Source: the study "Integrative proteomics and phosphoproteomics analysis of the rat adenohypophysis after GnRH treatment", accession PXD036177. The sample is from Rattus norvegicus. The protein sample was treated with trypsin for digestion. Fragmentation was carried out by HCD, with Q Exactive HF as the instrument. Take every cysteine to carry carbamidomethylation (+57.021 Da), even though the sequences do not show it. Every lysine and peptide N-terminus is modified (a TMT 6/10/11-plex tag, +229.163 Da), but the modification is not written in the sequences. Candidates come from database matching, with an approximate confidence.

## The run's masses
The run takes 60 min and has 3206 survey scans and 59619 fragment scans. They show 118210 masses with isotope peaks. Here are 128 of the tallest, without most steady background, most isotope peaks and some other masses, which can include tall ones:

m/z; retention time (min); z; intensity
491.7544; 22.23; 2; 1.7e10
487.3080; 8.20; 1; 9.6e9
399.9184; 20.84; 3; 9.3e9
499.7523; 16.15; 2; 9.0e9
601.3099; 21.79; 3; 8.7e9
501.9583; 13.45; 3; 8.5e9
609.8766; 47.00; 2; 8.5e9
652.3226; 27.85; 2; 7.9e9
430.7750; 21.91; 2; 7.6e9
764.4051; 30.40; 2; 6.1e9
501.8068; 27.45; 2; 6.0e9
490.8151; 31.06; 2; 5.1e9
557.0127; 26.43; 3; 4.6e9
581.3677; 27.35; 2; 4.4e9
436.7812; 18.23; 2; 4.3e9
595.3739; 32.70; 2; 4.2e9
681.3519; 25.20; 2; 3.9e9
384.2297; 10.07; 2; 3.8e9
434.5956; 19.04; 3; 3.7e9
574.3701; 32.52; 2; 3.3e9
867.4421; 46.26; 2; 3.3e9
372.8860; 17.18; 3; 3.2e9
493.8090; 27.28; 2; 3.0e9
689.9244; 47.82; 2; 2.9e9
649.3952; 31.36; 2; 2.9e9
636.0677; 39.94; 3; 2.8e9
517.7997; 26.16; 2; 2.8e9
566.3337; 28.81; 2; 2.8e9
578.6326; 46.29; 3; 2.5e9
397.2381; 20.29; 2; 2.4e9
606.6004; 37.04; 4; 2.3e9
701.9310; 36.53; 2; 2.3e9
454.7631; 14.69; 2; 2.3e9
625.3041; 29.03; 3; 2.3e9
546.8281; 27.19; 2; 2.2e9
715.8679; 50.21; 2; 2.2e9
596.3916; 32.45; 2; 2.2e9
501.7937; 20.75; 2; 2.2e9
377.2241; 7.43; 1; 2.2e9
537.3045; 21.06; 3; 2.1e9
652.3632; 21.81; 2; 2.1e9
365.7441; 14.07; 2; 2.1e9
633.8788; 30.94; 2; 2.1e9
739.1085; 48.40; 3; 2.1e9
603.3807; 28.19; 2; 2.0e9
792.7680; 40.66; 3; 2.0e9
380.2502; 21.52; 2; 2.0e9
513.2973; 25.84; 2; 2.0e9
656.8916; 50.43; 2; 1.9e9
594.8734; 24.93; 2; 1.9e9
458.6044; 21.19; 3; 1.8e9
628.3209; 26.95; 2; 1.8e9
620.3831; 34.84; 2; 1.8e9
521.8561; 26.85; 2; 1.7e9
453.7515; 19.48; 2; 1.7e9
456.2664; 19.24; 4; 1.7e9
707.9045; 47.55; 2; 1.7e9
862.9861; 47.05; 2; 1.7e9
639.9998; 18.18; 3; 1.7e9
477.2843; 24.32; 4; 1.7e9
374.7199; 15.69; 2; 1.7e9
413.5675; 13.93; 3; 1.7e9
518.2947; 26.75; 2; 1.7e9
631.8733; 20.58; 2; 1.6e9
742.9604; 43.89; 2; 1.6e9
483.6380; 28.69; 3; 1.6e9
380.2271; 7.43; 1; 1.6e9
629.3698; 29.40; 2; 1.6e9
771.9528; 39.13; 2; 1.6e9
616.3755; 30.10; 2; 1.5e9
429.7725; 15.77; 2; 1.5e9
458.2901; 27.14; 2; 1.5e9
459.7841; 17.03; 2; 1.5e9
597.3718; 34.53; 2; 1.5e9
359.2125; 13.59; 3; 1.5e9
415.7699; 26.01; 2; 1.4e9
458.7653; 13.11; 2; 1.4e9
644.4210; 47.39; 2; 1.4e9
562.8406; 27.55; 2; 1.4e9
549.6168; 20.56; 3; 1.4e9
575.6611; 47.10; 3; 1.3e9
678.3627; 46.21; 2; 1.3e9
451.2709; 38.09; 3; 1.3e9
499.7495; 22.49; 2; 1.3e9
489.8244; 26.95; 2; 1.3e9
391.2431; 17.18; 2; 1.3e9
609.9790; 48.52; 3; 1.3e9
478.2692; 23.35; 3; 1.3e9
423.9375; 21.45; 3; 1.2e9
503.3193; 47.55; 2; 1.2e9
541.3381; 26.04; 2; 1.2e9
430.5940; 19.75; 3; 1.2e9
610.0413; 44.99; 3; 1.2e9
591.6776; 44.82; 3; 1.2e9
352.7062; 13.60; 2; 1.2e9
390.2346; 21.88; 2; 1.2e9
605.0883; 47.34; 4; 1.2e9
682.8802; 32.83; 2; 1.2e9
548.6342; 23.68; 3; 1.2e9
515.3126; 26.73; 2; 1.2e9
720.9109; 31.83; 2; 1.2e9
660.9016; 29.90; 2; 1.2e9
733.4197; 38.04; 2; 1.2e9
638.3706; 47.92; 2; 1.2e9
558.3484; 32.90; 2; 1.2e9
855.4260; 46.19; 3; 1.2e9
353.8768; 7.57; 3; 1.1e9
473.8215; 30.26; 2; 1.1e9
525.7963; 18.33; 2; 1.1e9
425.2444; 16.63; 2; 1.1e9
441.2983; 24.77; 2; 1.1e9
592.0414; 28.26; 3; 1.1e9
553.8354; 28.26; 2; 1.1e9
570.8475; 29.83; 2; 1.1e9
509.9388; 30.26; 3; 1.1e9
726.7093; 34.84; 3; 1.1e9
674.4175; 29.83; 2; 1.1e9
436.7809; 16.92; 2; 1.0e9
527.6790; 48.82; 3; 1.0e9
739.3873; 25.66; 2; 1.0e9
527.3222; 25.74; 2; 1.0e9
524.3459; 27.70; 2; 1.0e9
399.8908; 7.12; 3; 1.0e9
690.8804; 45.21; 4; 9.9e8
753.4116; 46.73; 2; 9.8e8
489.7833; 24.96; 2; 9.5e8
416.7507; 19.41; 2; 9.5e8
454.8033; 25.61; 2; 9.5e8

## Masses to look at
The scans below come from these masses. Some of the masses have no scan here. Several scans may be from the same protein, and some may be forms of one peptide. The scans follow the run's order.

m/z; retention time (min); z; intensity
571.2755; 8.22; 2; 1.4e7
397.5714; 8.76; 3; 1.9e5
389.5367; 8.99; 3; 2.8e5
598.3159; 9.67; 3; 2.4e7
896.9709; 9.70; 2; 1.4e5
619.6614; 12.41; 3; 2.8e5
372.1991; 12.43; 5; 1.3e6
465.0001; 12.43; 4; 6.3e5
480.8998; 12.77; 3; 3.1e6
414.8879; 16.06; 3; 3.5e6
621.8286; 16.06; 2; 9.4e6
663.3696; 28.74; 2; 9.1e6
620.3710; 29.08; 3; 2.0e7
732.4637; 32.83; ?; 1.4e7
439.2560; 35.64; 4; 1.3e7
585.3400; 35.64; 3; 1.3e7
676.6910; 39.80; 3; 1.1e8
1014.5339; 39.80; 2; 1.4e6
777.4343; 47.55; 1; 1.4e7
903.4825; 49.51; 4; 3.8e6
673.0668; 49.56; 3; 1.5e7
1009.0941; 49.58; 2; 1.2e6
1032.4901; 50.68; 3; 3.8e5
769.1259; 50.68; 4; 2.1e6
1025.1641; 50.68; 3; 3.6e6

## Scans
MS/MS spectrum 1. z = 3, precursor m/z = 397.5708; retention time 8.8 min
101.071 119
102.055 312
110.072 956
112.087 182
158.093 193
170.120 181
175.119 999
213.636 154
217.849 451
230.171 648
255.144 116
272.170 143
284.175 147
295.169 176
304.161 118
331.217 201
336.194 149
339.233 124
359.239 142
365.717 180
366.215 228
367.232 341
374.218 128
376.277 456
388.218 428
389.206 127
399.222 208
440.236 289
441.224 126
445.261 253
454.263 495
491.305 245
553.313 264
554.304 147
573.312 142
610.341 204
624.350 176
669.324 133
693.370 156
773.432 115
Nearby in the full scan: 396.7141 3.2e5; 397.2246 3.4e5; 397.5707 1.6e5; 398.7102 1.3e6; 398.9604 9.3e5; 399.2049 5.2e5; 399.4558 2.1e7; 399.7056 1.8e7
Annotation: 175.119 [y1] | 440.236 [y3] | 553.313 [y4] | 624.350 [y5] | 454.263 [b2] | 284.175 [b3^2+] | 158.093 [y1-NH3] | 367.232 [b5-H2O^2+] | 101.071 [immonium Q] | 110.072 [immonium H] | 112.087 [immonium R-NH3] | 230.171 [intact tag]
Proposed sequence: SHLAIHQR
Reliability: 0.95
Alternatives: -

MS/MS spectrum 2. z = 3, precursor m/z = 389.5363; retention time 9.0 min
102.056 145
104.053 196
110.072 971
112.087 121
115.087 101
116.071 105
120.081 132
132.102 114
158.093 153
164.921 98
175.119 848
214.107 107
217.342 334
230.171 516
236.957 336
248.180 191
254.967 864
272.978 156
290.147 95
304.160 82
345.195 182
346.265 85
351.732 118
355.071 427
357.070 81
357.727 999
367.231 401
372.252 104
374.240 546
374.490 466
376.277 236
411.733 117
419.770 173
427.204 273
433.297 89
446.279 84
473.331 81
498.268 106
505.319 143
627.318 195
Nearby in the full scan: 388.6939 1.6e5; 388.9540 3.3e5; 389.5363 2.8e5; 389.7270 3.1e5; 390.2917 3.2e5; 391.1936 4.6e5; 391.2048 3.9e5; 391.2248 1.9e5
Annotation: 175.119 [y1] | 290.147 [y2] | 427.204 [y3] | 214.107 [y3^2+] | 367.231 [b1] | 498.268 [b2] | 627.318 [b3] | 158.093 [y1-NH3] | 102.056 [immonium E] | 104.053 [immonium M] | 110.072 [immonium H] | 112.087 [immonium R-NH3] | 230.171 [intact tag]
Proposed sequence: HMEIHDR
Reliability: 0.99
Alternatives: -

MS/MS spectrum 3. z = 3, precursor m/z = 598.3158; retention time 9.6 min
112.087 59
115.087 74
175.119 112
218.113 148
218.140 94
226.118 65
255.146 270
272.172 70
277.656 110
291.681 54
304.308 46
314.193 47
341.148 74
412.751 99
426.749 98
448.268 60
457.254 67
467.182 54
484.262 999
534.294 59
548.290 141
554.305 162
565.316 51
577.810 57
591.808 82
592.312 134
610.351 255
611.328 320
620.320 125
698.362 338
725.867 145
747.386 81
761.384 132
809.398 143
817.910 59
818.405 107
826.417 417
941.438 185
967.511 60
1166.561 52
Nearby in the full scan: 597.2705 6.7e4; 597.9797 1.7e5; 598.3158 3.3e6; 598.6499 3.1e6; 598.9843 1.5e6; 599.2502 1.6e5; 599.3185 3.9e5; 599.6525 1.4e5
Annotation: 175.119 [y1] | 272.172 [y2] | 457.254 [y5] | 554.305 [y6] | 277.656 [y6^2+] | 611.328 [y7] | 698.362 [y8] | 826.417 [y9] | 941.438 [y10] | 1166.561 [y12] | 314.193 [b4^2+] | 426.749 [b6^2+] | 967.511 [b7] | 484.262 [b7^2+] | 548.290 [b8^2+] | 591.808 [b9^2+] | 620.320 [b10^2+] | 725.867 [b13^2+] | 761.384 [b14^2+] | 255.146 [y2-NH3] | 809.398 [y9-NH3] | 610.351 [b4-NH3] | 592.312 [prec-H2O^3+] | 226.118 [int. PQ] | 341.148 [int. PQD] | 112.087 [immonium R-NH3]
Proposed sequence: RGPSPQDQSGPGGAPR
Reliability: 0.99
Alternatives: -

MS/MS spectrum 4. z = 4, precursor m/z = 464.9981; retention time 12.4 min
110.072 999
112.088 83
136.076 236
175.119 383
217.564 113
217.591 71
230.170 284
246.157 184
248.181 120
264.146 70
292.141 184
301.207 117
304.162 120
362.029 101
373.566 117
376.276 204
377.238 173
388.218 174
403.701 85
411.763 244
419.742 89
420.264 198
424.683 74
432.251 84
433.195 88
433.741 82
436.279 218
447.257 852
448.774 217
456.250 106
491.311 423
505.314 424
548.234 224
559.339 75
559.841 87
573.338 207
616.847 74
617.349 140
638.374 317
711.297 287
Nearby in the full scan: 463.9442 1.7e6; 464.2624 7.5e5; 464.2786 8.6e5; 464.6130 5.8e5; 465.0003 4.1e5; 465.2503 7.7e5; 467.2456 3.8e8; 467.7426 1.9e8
Annotation: 175.119 [y1] | 304.162 [y2] | 548.234 [y4] | 711.297 [y5] | 424.683 [y6^2+] | 420.264 [b3^2+] | 448.774 [b4^2+] | 505.314 [b5^2+] | 110.072 [immonium H] | 112.088 [immonium R-NH3] | 136.076 [immonium Y] | 230.170 [intact tag]
Proposed sequence: HKDGLHYDEER
Reliability: 0.99
Alternatives: -

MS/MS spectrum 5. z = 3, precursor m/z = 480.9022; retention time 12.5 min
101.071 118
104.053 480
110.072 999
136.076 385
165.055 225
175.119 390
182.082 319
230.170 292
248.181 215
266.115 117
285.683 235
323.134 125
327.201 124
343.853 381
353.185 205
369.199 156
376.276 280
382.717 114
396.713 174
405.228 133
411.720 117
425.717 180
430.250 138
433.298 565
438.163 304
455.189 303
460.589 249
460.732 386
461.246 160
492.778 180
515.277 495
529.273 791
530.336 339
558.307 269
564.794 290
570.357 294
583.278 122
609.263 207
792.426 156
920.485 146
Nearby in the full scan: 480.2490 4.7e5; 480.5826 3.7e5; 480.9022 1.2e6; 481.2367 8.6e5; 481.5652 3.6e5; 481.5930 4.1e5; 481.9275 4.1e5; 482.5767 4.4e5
Annotation: 182.082 [y1] | 430.250 [b2] | 558.307 [b3] | 792.426 [b5] | 396.713 [b5^2+] | 920.485 [b6] | 529.273 [b7^2+] | 564.794 [b8^2+] | 101.071 [immonium Q] | 104.053 [immonium M] | 110.072 [immonium H] | 136.076 [immonium Y] | 230.170 [intact tag]
Proposed sequence: AEQPHQHAMY
Reliability: 0.99
Alternatives: -

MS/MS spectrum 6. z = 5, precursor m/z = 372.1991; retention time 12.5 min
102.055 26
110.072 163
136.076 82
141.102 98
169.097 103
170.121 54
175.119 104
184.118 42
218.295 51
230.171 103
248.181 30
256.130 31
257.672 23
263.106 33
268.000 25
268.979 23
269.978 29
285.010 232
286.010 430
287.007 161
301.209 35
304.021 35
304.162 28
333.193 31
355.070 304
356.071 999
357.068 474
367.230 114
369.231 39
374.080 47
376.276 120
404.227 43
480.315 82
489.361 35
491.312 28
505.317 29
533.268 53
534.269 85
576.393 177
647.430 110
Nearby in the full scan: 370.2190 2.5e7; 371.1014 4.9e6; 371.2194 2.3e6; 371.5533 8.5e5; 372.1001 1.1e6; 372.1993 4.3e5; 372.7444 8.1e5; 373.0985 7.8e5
The same neutral mass as scan 4, in a different charge state and at about the same time. Recurring here: scan 4's b5^2+, y1 and y2.
Annotation: 175.119 [y1] | 304.162 [y2] | 367.230 [b1] | 184.118 [b1^2+] | 505.317 [b5^2+] | 102.055 [immonium E] | 110.072 [immonium H] | 136.076 [immonium Y] | 230.171 [intact tag]
Proposed sequence: HKDGLHYDEER
Reliability: 0.90
Alternatives: -

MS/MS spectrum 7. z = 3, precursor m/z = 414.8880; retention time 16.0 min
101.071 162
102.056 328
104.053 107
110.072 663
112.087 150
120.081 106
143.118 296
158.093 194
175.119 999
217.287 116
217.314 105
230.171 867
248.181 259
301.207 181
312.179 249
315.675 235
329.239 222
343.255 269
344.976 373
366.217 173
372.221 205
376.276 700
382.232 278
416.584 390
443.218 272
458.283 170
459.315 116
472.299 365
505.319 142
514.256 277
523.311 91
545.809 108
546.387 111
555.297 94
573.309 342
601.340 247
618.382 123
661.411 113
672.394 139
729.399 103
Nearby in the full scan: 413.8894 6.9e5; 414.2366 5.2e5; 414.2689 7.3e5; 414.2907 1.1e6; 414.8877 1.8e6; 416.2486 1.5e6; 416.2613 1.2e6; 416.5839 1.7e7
Annotation: 175.119 [y1] | 312.179 [y2] | 443.218 [y3] | 514.256 [y4] | 343.255 [b1] | 472.299 [b2] | 601.340 [b3] | 729.399 [b4] | 158.093 [y1-NH3] | 101.071 [immonium Q] | 102.056 [immonium E] | 104.053 [immonium M] | 110.072 [immonium H] | 112.087 [immonium R-NH3] | 230.171 [intact tag]
Proposed sequence: IEEQAMHR
Reliability: 0.99
Alternatives: -

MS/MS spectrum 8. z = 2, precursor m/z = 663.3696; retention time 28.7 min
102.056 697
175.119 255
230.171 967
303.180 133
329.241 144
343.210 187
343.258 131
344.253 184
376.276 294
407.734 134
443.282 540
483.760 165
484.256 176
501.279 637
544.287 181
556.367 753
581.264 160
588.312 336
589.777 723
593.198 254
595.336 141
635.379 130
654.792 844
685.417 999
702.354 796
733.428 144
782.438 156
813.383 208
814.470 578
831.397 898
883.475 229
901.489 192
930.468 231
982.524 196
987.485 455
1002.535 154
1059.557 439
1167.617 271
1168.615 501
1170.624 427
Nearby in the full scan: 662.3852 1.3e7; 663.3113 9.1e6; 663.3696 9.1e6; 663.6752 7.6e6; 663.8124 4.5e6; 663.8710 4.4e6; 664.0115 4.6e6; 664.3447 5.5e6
Annotation: 376.276 [y1] | 635.379 [y3] | 782.438 [y4] | 982.524 [y6] | 544.287 [b3] | 102.056 [immonium E] | 230.171 [intact tag]
Proposed sequence: NEAFVCK
Reliability: 0.45
Alternatives: NAEFMQK - 0.15

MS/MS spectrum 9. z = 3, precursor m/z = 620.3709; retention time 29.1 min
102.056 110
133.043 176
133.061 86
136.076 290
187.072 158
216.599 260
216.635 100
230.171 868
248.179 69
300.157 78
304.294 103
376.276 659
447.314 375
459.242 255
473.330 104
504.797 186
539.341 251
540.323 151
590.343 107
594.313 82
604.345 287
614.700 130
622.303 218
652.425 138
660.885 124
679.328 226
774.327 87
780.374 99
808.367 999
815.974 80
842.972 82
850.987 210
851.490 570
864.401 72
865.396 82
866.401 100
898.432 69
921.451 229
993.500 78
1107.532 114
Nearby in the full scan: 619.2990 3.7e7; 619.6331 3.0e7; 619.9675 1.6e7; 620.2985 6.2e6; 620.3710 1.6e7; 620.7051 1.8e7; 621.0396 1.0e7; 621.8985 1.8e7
Annotation: 376.276 [y1] | 539.341 [y2] | 652.425 [y3] | 504.797 [b4^2+] | 604.345 [b6^2+] | 660.885 [b7^2+] | 614.700 [prec-NH3^3+] | 102.056 [immonium E] | 136.076 [immonium Y] | 230.171 [intact tag]
Proposed sequence: YKEEAQLYK
Reliability: 0.95
Alternatives: -

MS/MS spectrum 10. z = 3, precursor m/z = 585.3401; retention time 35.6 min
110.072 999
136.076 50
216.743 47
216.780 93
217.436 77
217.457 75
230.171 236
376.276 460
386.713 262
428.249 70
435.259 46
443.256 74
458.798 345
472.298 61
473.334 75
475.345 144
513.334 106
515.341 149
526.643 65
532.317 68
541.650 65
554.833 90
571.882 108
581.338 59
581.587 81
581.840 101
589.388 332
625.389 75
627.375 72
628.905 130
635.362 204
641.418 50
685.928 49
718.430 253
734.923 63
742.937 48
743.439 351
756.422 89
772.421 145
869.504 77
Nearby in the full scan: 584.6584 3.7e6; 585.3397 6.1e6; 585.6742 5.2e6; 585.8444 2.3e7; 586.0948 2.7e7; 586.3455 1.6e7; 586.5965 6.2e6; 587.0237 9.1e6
Annotation: 376.276 [y1] | 513.334 [y2] | 627.375 [y3] | 756.422 [y4] | 869.504 [y5] | 435.259 [y5^2+] | 472.298 [b2] | 635.362 [b3] | 772.421 [b4] | 386.713 [b4^2+] | 443.256 [b5^2+] | 110.072 [immonium H] | 136.076 [immonium Y] | 230.171 [intact tag]
Proposed sequence: ELYHILENHK
Reliability: 0.99
Alternatives: -

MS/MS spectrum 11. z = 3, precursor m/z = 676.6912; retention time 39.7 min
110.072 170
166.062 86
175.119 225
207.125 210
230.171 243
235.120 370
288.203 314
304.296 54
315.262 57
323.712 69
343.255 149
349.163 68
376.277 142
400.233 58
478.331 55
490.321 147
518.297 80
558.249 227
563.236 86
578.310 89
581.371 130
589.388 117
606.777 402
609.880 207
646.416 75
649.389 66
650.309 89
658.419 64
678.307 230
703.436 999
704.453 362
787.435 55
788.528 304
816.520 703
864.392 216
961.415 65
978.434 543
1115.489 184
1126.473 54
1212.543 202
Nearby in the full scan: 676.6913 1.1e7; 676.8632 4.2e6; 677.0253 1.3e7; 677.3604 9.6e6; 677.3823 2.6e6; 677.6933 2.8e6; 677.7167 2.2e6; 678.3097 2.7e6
Annotation: 175.119 [y1] | 288.203 [y2] | 518.297 [y4] | 864.392 [y7] | 978.434 [y8] | 1115.489 [y9] | 558.249 [y9^2+] | 1212.543 [y10] | 606.777 [y10^2+] | 343.255 [b1] | 490.321 [b2] | 589.388 [b3] | 646.416 [b4] | 703.436 [b5] | 816.520 [b6] | 961.415 [y8-NH3] | 315.262 [a1] | 788.528 [a6] | 207.125 [int. PH-CO] | 235.120 [int. PH] | 349.163 [int. PHN] | 110.072 [immonium H] | 230.171 [intact tag]
Proposed sequence: IFVGGIPHNCGETELR
Reliability: 0.99
Alternatives: -

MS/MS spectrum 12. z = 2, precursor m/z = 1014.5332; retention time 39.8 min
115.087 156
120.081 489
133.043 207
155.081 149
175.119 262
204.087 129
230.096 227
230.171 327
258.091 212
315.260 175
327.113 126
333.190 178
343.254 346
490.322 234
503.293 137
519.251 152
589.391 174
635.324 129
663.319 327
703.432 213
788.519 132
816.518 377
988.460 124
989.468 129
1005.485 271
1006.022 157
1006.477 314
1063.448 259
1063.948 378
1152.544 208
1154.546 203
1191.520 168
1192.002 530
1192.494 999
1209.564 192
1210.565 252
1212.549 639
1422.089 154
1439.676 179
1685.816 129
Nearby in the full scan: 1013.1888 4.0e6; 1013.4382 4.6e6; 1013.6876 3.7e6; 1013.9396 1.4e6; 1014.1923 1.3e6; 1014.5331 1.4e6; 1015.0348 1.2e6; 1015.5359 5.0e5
Same neutral mass as scan 11, at another charge and at about the same time. Recurring here: scan 11's b1, b2, b3, b5, b6, y1 and y10.
Annotation: 175.119 [y1] | 1212.549 [y10] | 663.319 [y11^2+] | 1439.676 [y13] | 1685.816 [y15] | 343.254 [b1] | 490.322 [b2] | 589.391 [b3] | 703.432 [b5] | 816.518 [b6] | 315.260 [a1] | 788.519 [a6] | 1006.022 [prec-NH3^2+] | 120.081 [immonium F] | 133.043 [immonium C(cam)] | 230.171 [intact tag]
Proposed sequence: IFVGGIPHNCGETELR
Reliability: 0.90
Alternatives: -

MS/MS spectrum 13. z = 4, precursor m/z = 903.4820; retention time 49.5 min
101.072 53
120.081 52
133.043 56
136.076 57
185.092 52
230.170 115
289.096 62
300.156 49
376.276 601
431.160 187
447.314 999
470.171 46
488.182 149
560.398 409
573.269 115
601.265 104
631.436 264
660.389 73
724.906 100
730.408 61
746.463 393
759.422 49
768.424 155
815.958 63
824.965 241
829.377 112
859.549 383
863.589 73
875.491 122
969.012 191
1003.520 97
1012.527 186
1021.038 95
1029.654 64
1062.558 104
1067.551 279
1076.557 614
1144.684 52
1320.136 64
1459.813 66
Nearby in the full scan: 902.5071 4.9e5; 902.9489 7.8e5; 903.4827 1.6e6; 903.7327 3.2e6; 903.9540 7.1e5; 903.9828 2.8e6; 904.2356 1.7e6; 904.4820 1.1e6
Annotation: 376.276 [y1] | 447.314 [y2] | 560.398 [y3] | 631.436 [y4] | 746.463 [y5] | 859.549 [y6] | 1029.654 [y8] | 1144.684 [y9] | 1459.813 [y12] | 730.408 [y12^2+] | 660.389 [b7^2+] | 724.906 [b8^2+] | 768.424 [b9^2+] | 824.965 [b10^2+] | 969.012 [b12^2+] | 1012.527 [b13^2+] | 1076.557 [b14^2+] | 1320.136 [b19^2+] | 759.422 [b9-H2O^2+] | 815.958 [b10-H2O^2+] | 1003.520 [b13-H2O^2+] | 1067.551 [b14-H2O^2+] | 185.092 [int. PS] | 289.096 [int. CQ] | 300.156 [int. LDA] | 431.160 [int. PSMD] | 488.182 [int. PSMDG] | 601.265 [int. PSMDGI] | 101.072 [immonium Q] | 133.043 [immonium C(cam)] | 136.076 [immonium Y] | 230.170 [intact tag]
Proposed sequence: YLKPETEESLCQSQPSMDGILDAIAK
Reliability: 0.99
Alternatives: -

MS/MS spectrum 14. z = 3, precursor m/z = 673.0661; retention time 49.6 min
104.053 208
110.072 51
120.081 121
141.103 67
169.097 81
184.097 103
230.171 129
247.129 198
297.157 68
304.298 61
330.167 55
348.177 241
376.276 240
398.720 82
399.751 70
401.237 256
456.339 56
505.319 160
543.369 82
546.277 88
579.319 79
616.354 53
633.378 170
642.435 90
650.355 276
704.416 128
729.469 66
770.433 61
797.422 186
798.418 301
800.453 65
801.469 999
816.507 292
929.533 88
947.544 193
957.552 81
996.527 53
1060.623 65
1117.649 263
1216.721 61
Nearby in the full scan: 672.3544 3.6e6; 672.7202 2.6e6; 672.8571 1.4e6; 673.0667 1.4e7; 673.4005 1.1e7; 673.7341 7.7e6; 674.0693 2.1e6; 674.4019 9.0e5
Annotation: 376.276 [y1] | 505.319 [y2] | 633.378 [y3] | 704.416 [y4] | 801.469 [y5] | 401.237 [y5^2+] | 957.552 [y7] | 456.339 [b2] | 543.369 [b3] | 642.435 [b4] | 729.469 [b5] | 816.507 [b6] | 947.544 [b7] | 1060.623 [b8] | 1117.649 [b9] | 1216.721 [b10] | 616.354 [y3-NH3] | 929.533 [b7-H2O] | 141.103 [int. PA-CO] | 169.097 [int. PA] | 297.157 [int. PAQ] | 104.053 [immonium M] | 230.171 [intact tag]
Proposed sequence: IISVSSMLGVPAQEK
Reliability: 0.99
Alternatives: -

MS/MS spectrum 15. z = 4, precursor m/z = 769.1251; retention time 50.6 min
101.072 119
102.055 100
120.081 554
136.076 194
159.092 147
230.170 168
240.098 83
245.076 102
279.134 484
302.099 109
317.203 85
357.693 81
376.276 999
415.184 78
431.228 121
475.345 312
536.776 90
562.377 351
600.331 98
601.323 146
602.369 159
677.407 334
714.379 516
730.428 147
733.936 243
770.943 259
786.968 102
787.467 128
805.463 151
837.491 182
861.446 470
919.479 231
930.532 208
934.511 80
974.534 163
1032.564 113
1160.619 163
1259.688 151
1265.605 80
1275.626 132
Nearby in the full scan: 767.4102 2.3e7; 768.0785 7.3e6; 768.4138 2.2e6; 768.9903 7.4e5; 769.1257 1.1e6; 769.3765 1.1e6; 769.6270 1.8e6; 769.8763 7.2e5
Annotation: 376.276 [y1] | 475.345 [y2] | 562.377 [y3] | 677.407 [y4] | 805.463 [y5] | 934.511 [y6] | 1265.605 [y9] | 317.203 [b1] | 600.331 [b3] | 714.379 [b4] | 861.446 [b5] | 974.534 [b6] | 1275.626 [b9] | 245.076 [int. DE] | 302.099 [int. GDE] | 415.184 [int. LGDE] | 101.072 [immonium Q] | 102.055 [immonium E] | 120.081 [immonium F] | 136.076 [immonium Y] | 159.092 [immonium W] | 230.170 [intact tag]
Proposed sequence: SPWNFLGDELYEQSDEEQDSVK
Reliability: 0.99
Alternatives: -

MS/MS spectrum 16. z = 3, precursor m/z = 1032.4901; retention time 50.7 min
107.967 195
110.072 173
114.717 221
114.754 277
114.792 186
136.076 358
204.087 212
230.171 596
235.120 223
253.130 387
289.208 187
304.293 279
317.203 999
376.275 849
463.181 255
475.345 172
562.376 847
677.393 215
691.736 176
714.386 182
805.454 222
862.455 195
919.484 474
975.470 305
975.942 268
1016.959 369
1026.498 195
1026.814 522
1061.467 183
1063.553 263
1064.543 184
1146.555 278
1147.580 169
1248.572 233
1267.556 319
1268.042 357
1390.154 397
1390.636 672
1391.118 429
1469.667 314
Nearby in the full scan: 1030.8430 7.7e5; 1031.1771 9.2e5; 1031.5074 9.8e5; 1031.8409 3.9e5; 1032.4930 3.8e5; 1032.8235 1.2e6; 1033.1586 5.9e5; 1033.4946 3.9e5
Annotation: 376.275 [y1] | 475.345 [y2] | 562.376 [y3] | 677.393 [y4] | 805.454 [y5] | 1063.553 [y7] | 1061.467 [y16^2+] | 1248.572 [y19^2+] | 1390.154 [y21^2+] | 317.203 [b1] | 714.386 [b4] | 289.208 [a1] | 1026.498 [prec-H2O^3+] | 1026.814 [prec-NH3^3+] | 136.076 [immonium Y] | 230.171 [intact tag]
Proposed sequence: SPWNFLGDELYEQSDEEQDSVK + a sodium ion in place of a proton (+21.982 Da) (site open)
Reliability: 0.40
Alternatives: -

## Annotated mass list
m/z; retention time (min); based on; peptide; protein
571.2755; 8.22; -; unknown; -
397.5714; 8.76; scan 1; SHLAIHQR; Zfp316
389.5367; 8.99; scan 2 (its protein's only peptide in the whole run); HMEIHDR; Zbtb48 (rests on one peptide)
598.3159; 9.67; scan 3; RGPSPQDQSGPGGAPR; Clptm1
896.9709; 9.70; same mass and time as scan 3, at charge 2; RGPSPQDQSGPGGAPR; Clptm1
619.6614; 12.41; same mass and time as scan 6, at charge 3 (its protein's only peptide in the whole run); HKDGLHYDEER; Dync2i1 (rests on one peptide)
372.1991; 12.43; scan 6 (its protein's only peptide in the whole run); HKDGLHYDEER; Dync2i1 (rests on one peptide)
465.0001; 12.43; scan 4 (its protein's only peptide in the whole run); HKDGLHYDEER; Dync2i1 (rests on one peptide)
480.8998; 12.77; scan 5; AEQPHQHAMY; Ide
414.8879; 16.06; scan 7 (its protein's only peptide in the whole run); IEEQAMHR; Tex16 (rests on one peptide)
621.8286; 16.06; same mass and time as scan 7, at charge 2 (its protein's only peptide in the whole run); IEEQAMHR; Tex16 (rests on one peptide)
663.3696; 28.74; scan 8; NEAFVCK (only a guess); -
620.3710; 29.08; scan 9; YKEEAQLYK; Exoc3
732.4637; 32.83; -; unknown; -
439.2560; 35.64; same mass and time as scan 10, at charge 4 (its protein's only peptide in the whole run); ELYHILENHK; Six6 (rests on one peptide)
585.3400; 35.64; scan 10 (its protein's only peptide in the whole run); ELYHILENHK; Six6 (rests on one peptide)
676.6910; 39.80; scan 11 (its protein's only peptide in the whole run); IFVGGIPHNCGETELR; Dazap1 (rests on one peptide)
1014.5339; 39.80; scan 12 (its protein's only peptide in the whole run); IFVGGIPHNCGETELR; Dazap1 (rests on one peptide)
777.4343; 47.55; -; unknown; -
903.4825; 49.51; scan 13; YLKPETEESLCQSQPSMDGILDAIAK; Exoc3
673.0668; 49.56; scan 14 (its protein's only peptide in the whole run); IISVSSMLGVPAQEK; Thtpa (rests on one peptide)
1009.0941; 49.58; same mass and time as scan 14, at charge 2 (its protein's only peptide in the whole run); IISVSSMLGVPAQEK; Thtpa (rests on one peptide)
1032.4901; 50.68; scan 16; SPWNFLGDELYEQSDEEQDSVK with a sodium ion in place of a proton (+21.982 Da); the site is not settled (only a guess); Clptm1, if the peptide is right
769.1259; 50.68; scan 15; SPWNFLGDELYEQSDEEQDSVK; Clptm1
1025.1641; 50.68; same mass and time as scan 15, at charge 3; SPWNFLGDELYEQSDEEQDSVK; Clptm1

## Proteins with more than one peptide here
- Scans 3 and 15: 2 peptides of CLPTM1 regulator of GABA type A receptor forward trafficking (Clptm1, A0ABK0M049). These scans cover residues 95-110 and 345-366 of its 684 residues. Scan 16 may belong here too.
- Scans 9 and 13: 2 peptides of Exocyst complex component 3 (Exoc3, Q62825). These scans cover residues 475-483 and 521-546 of its 755 residues.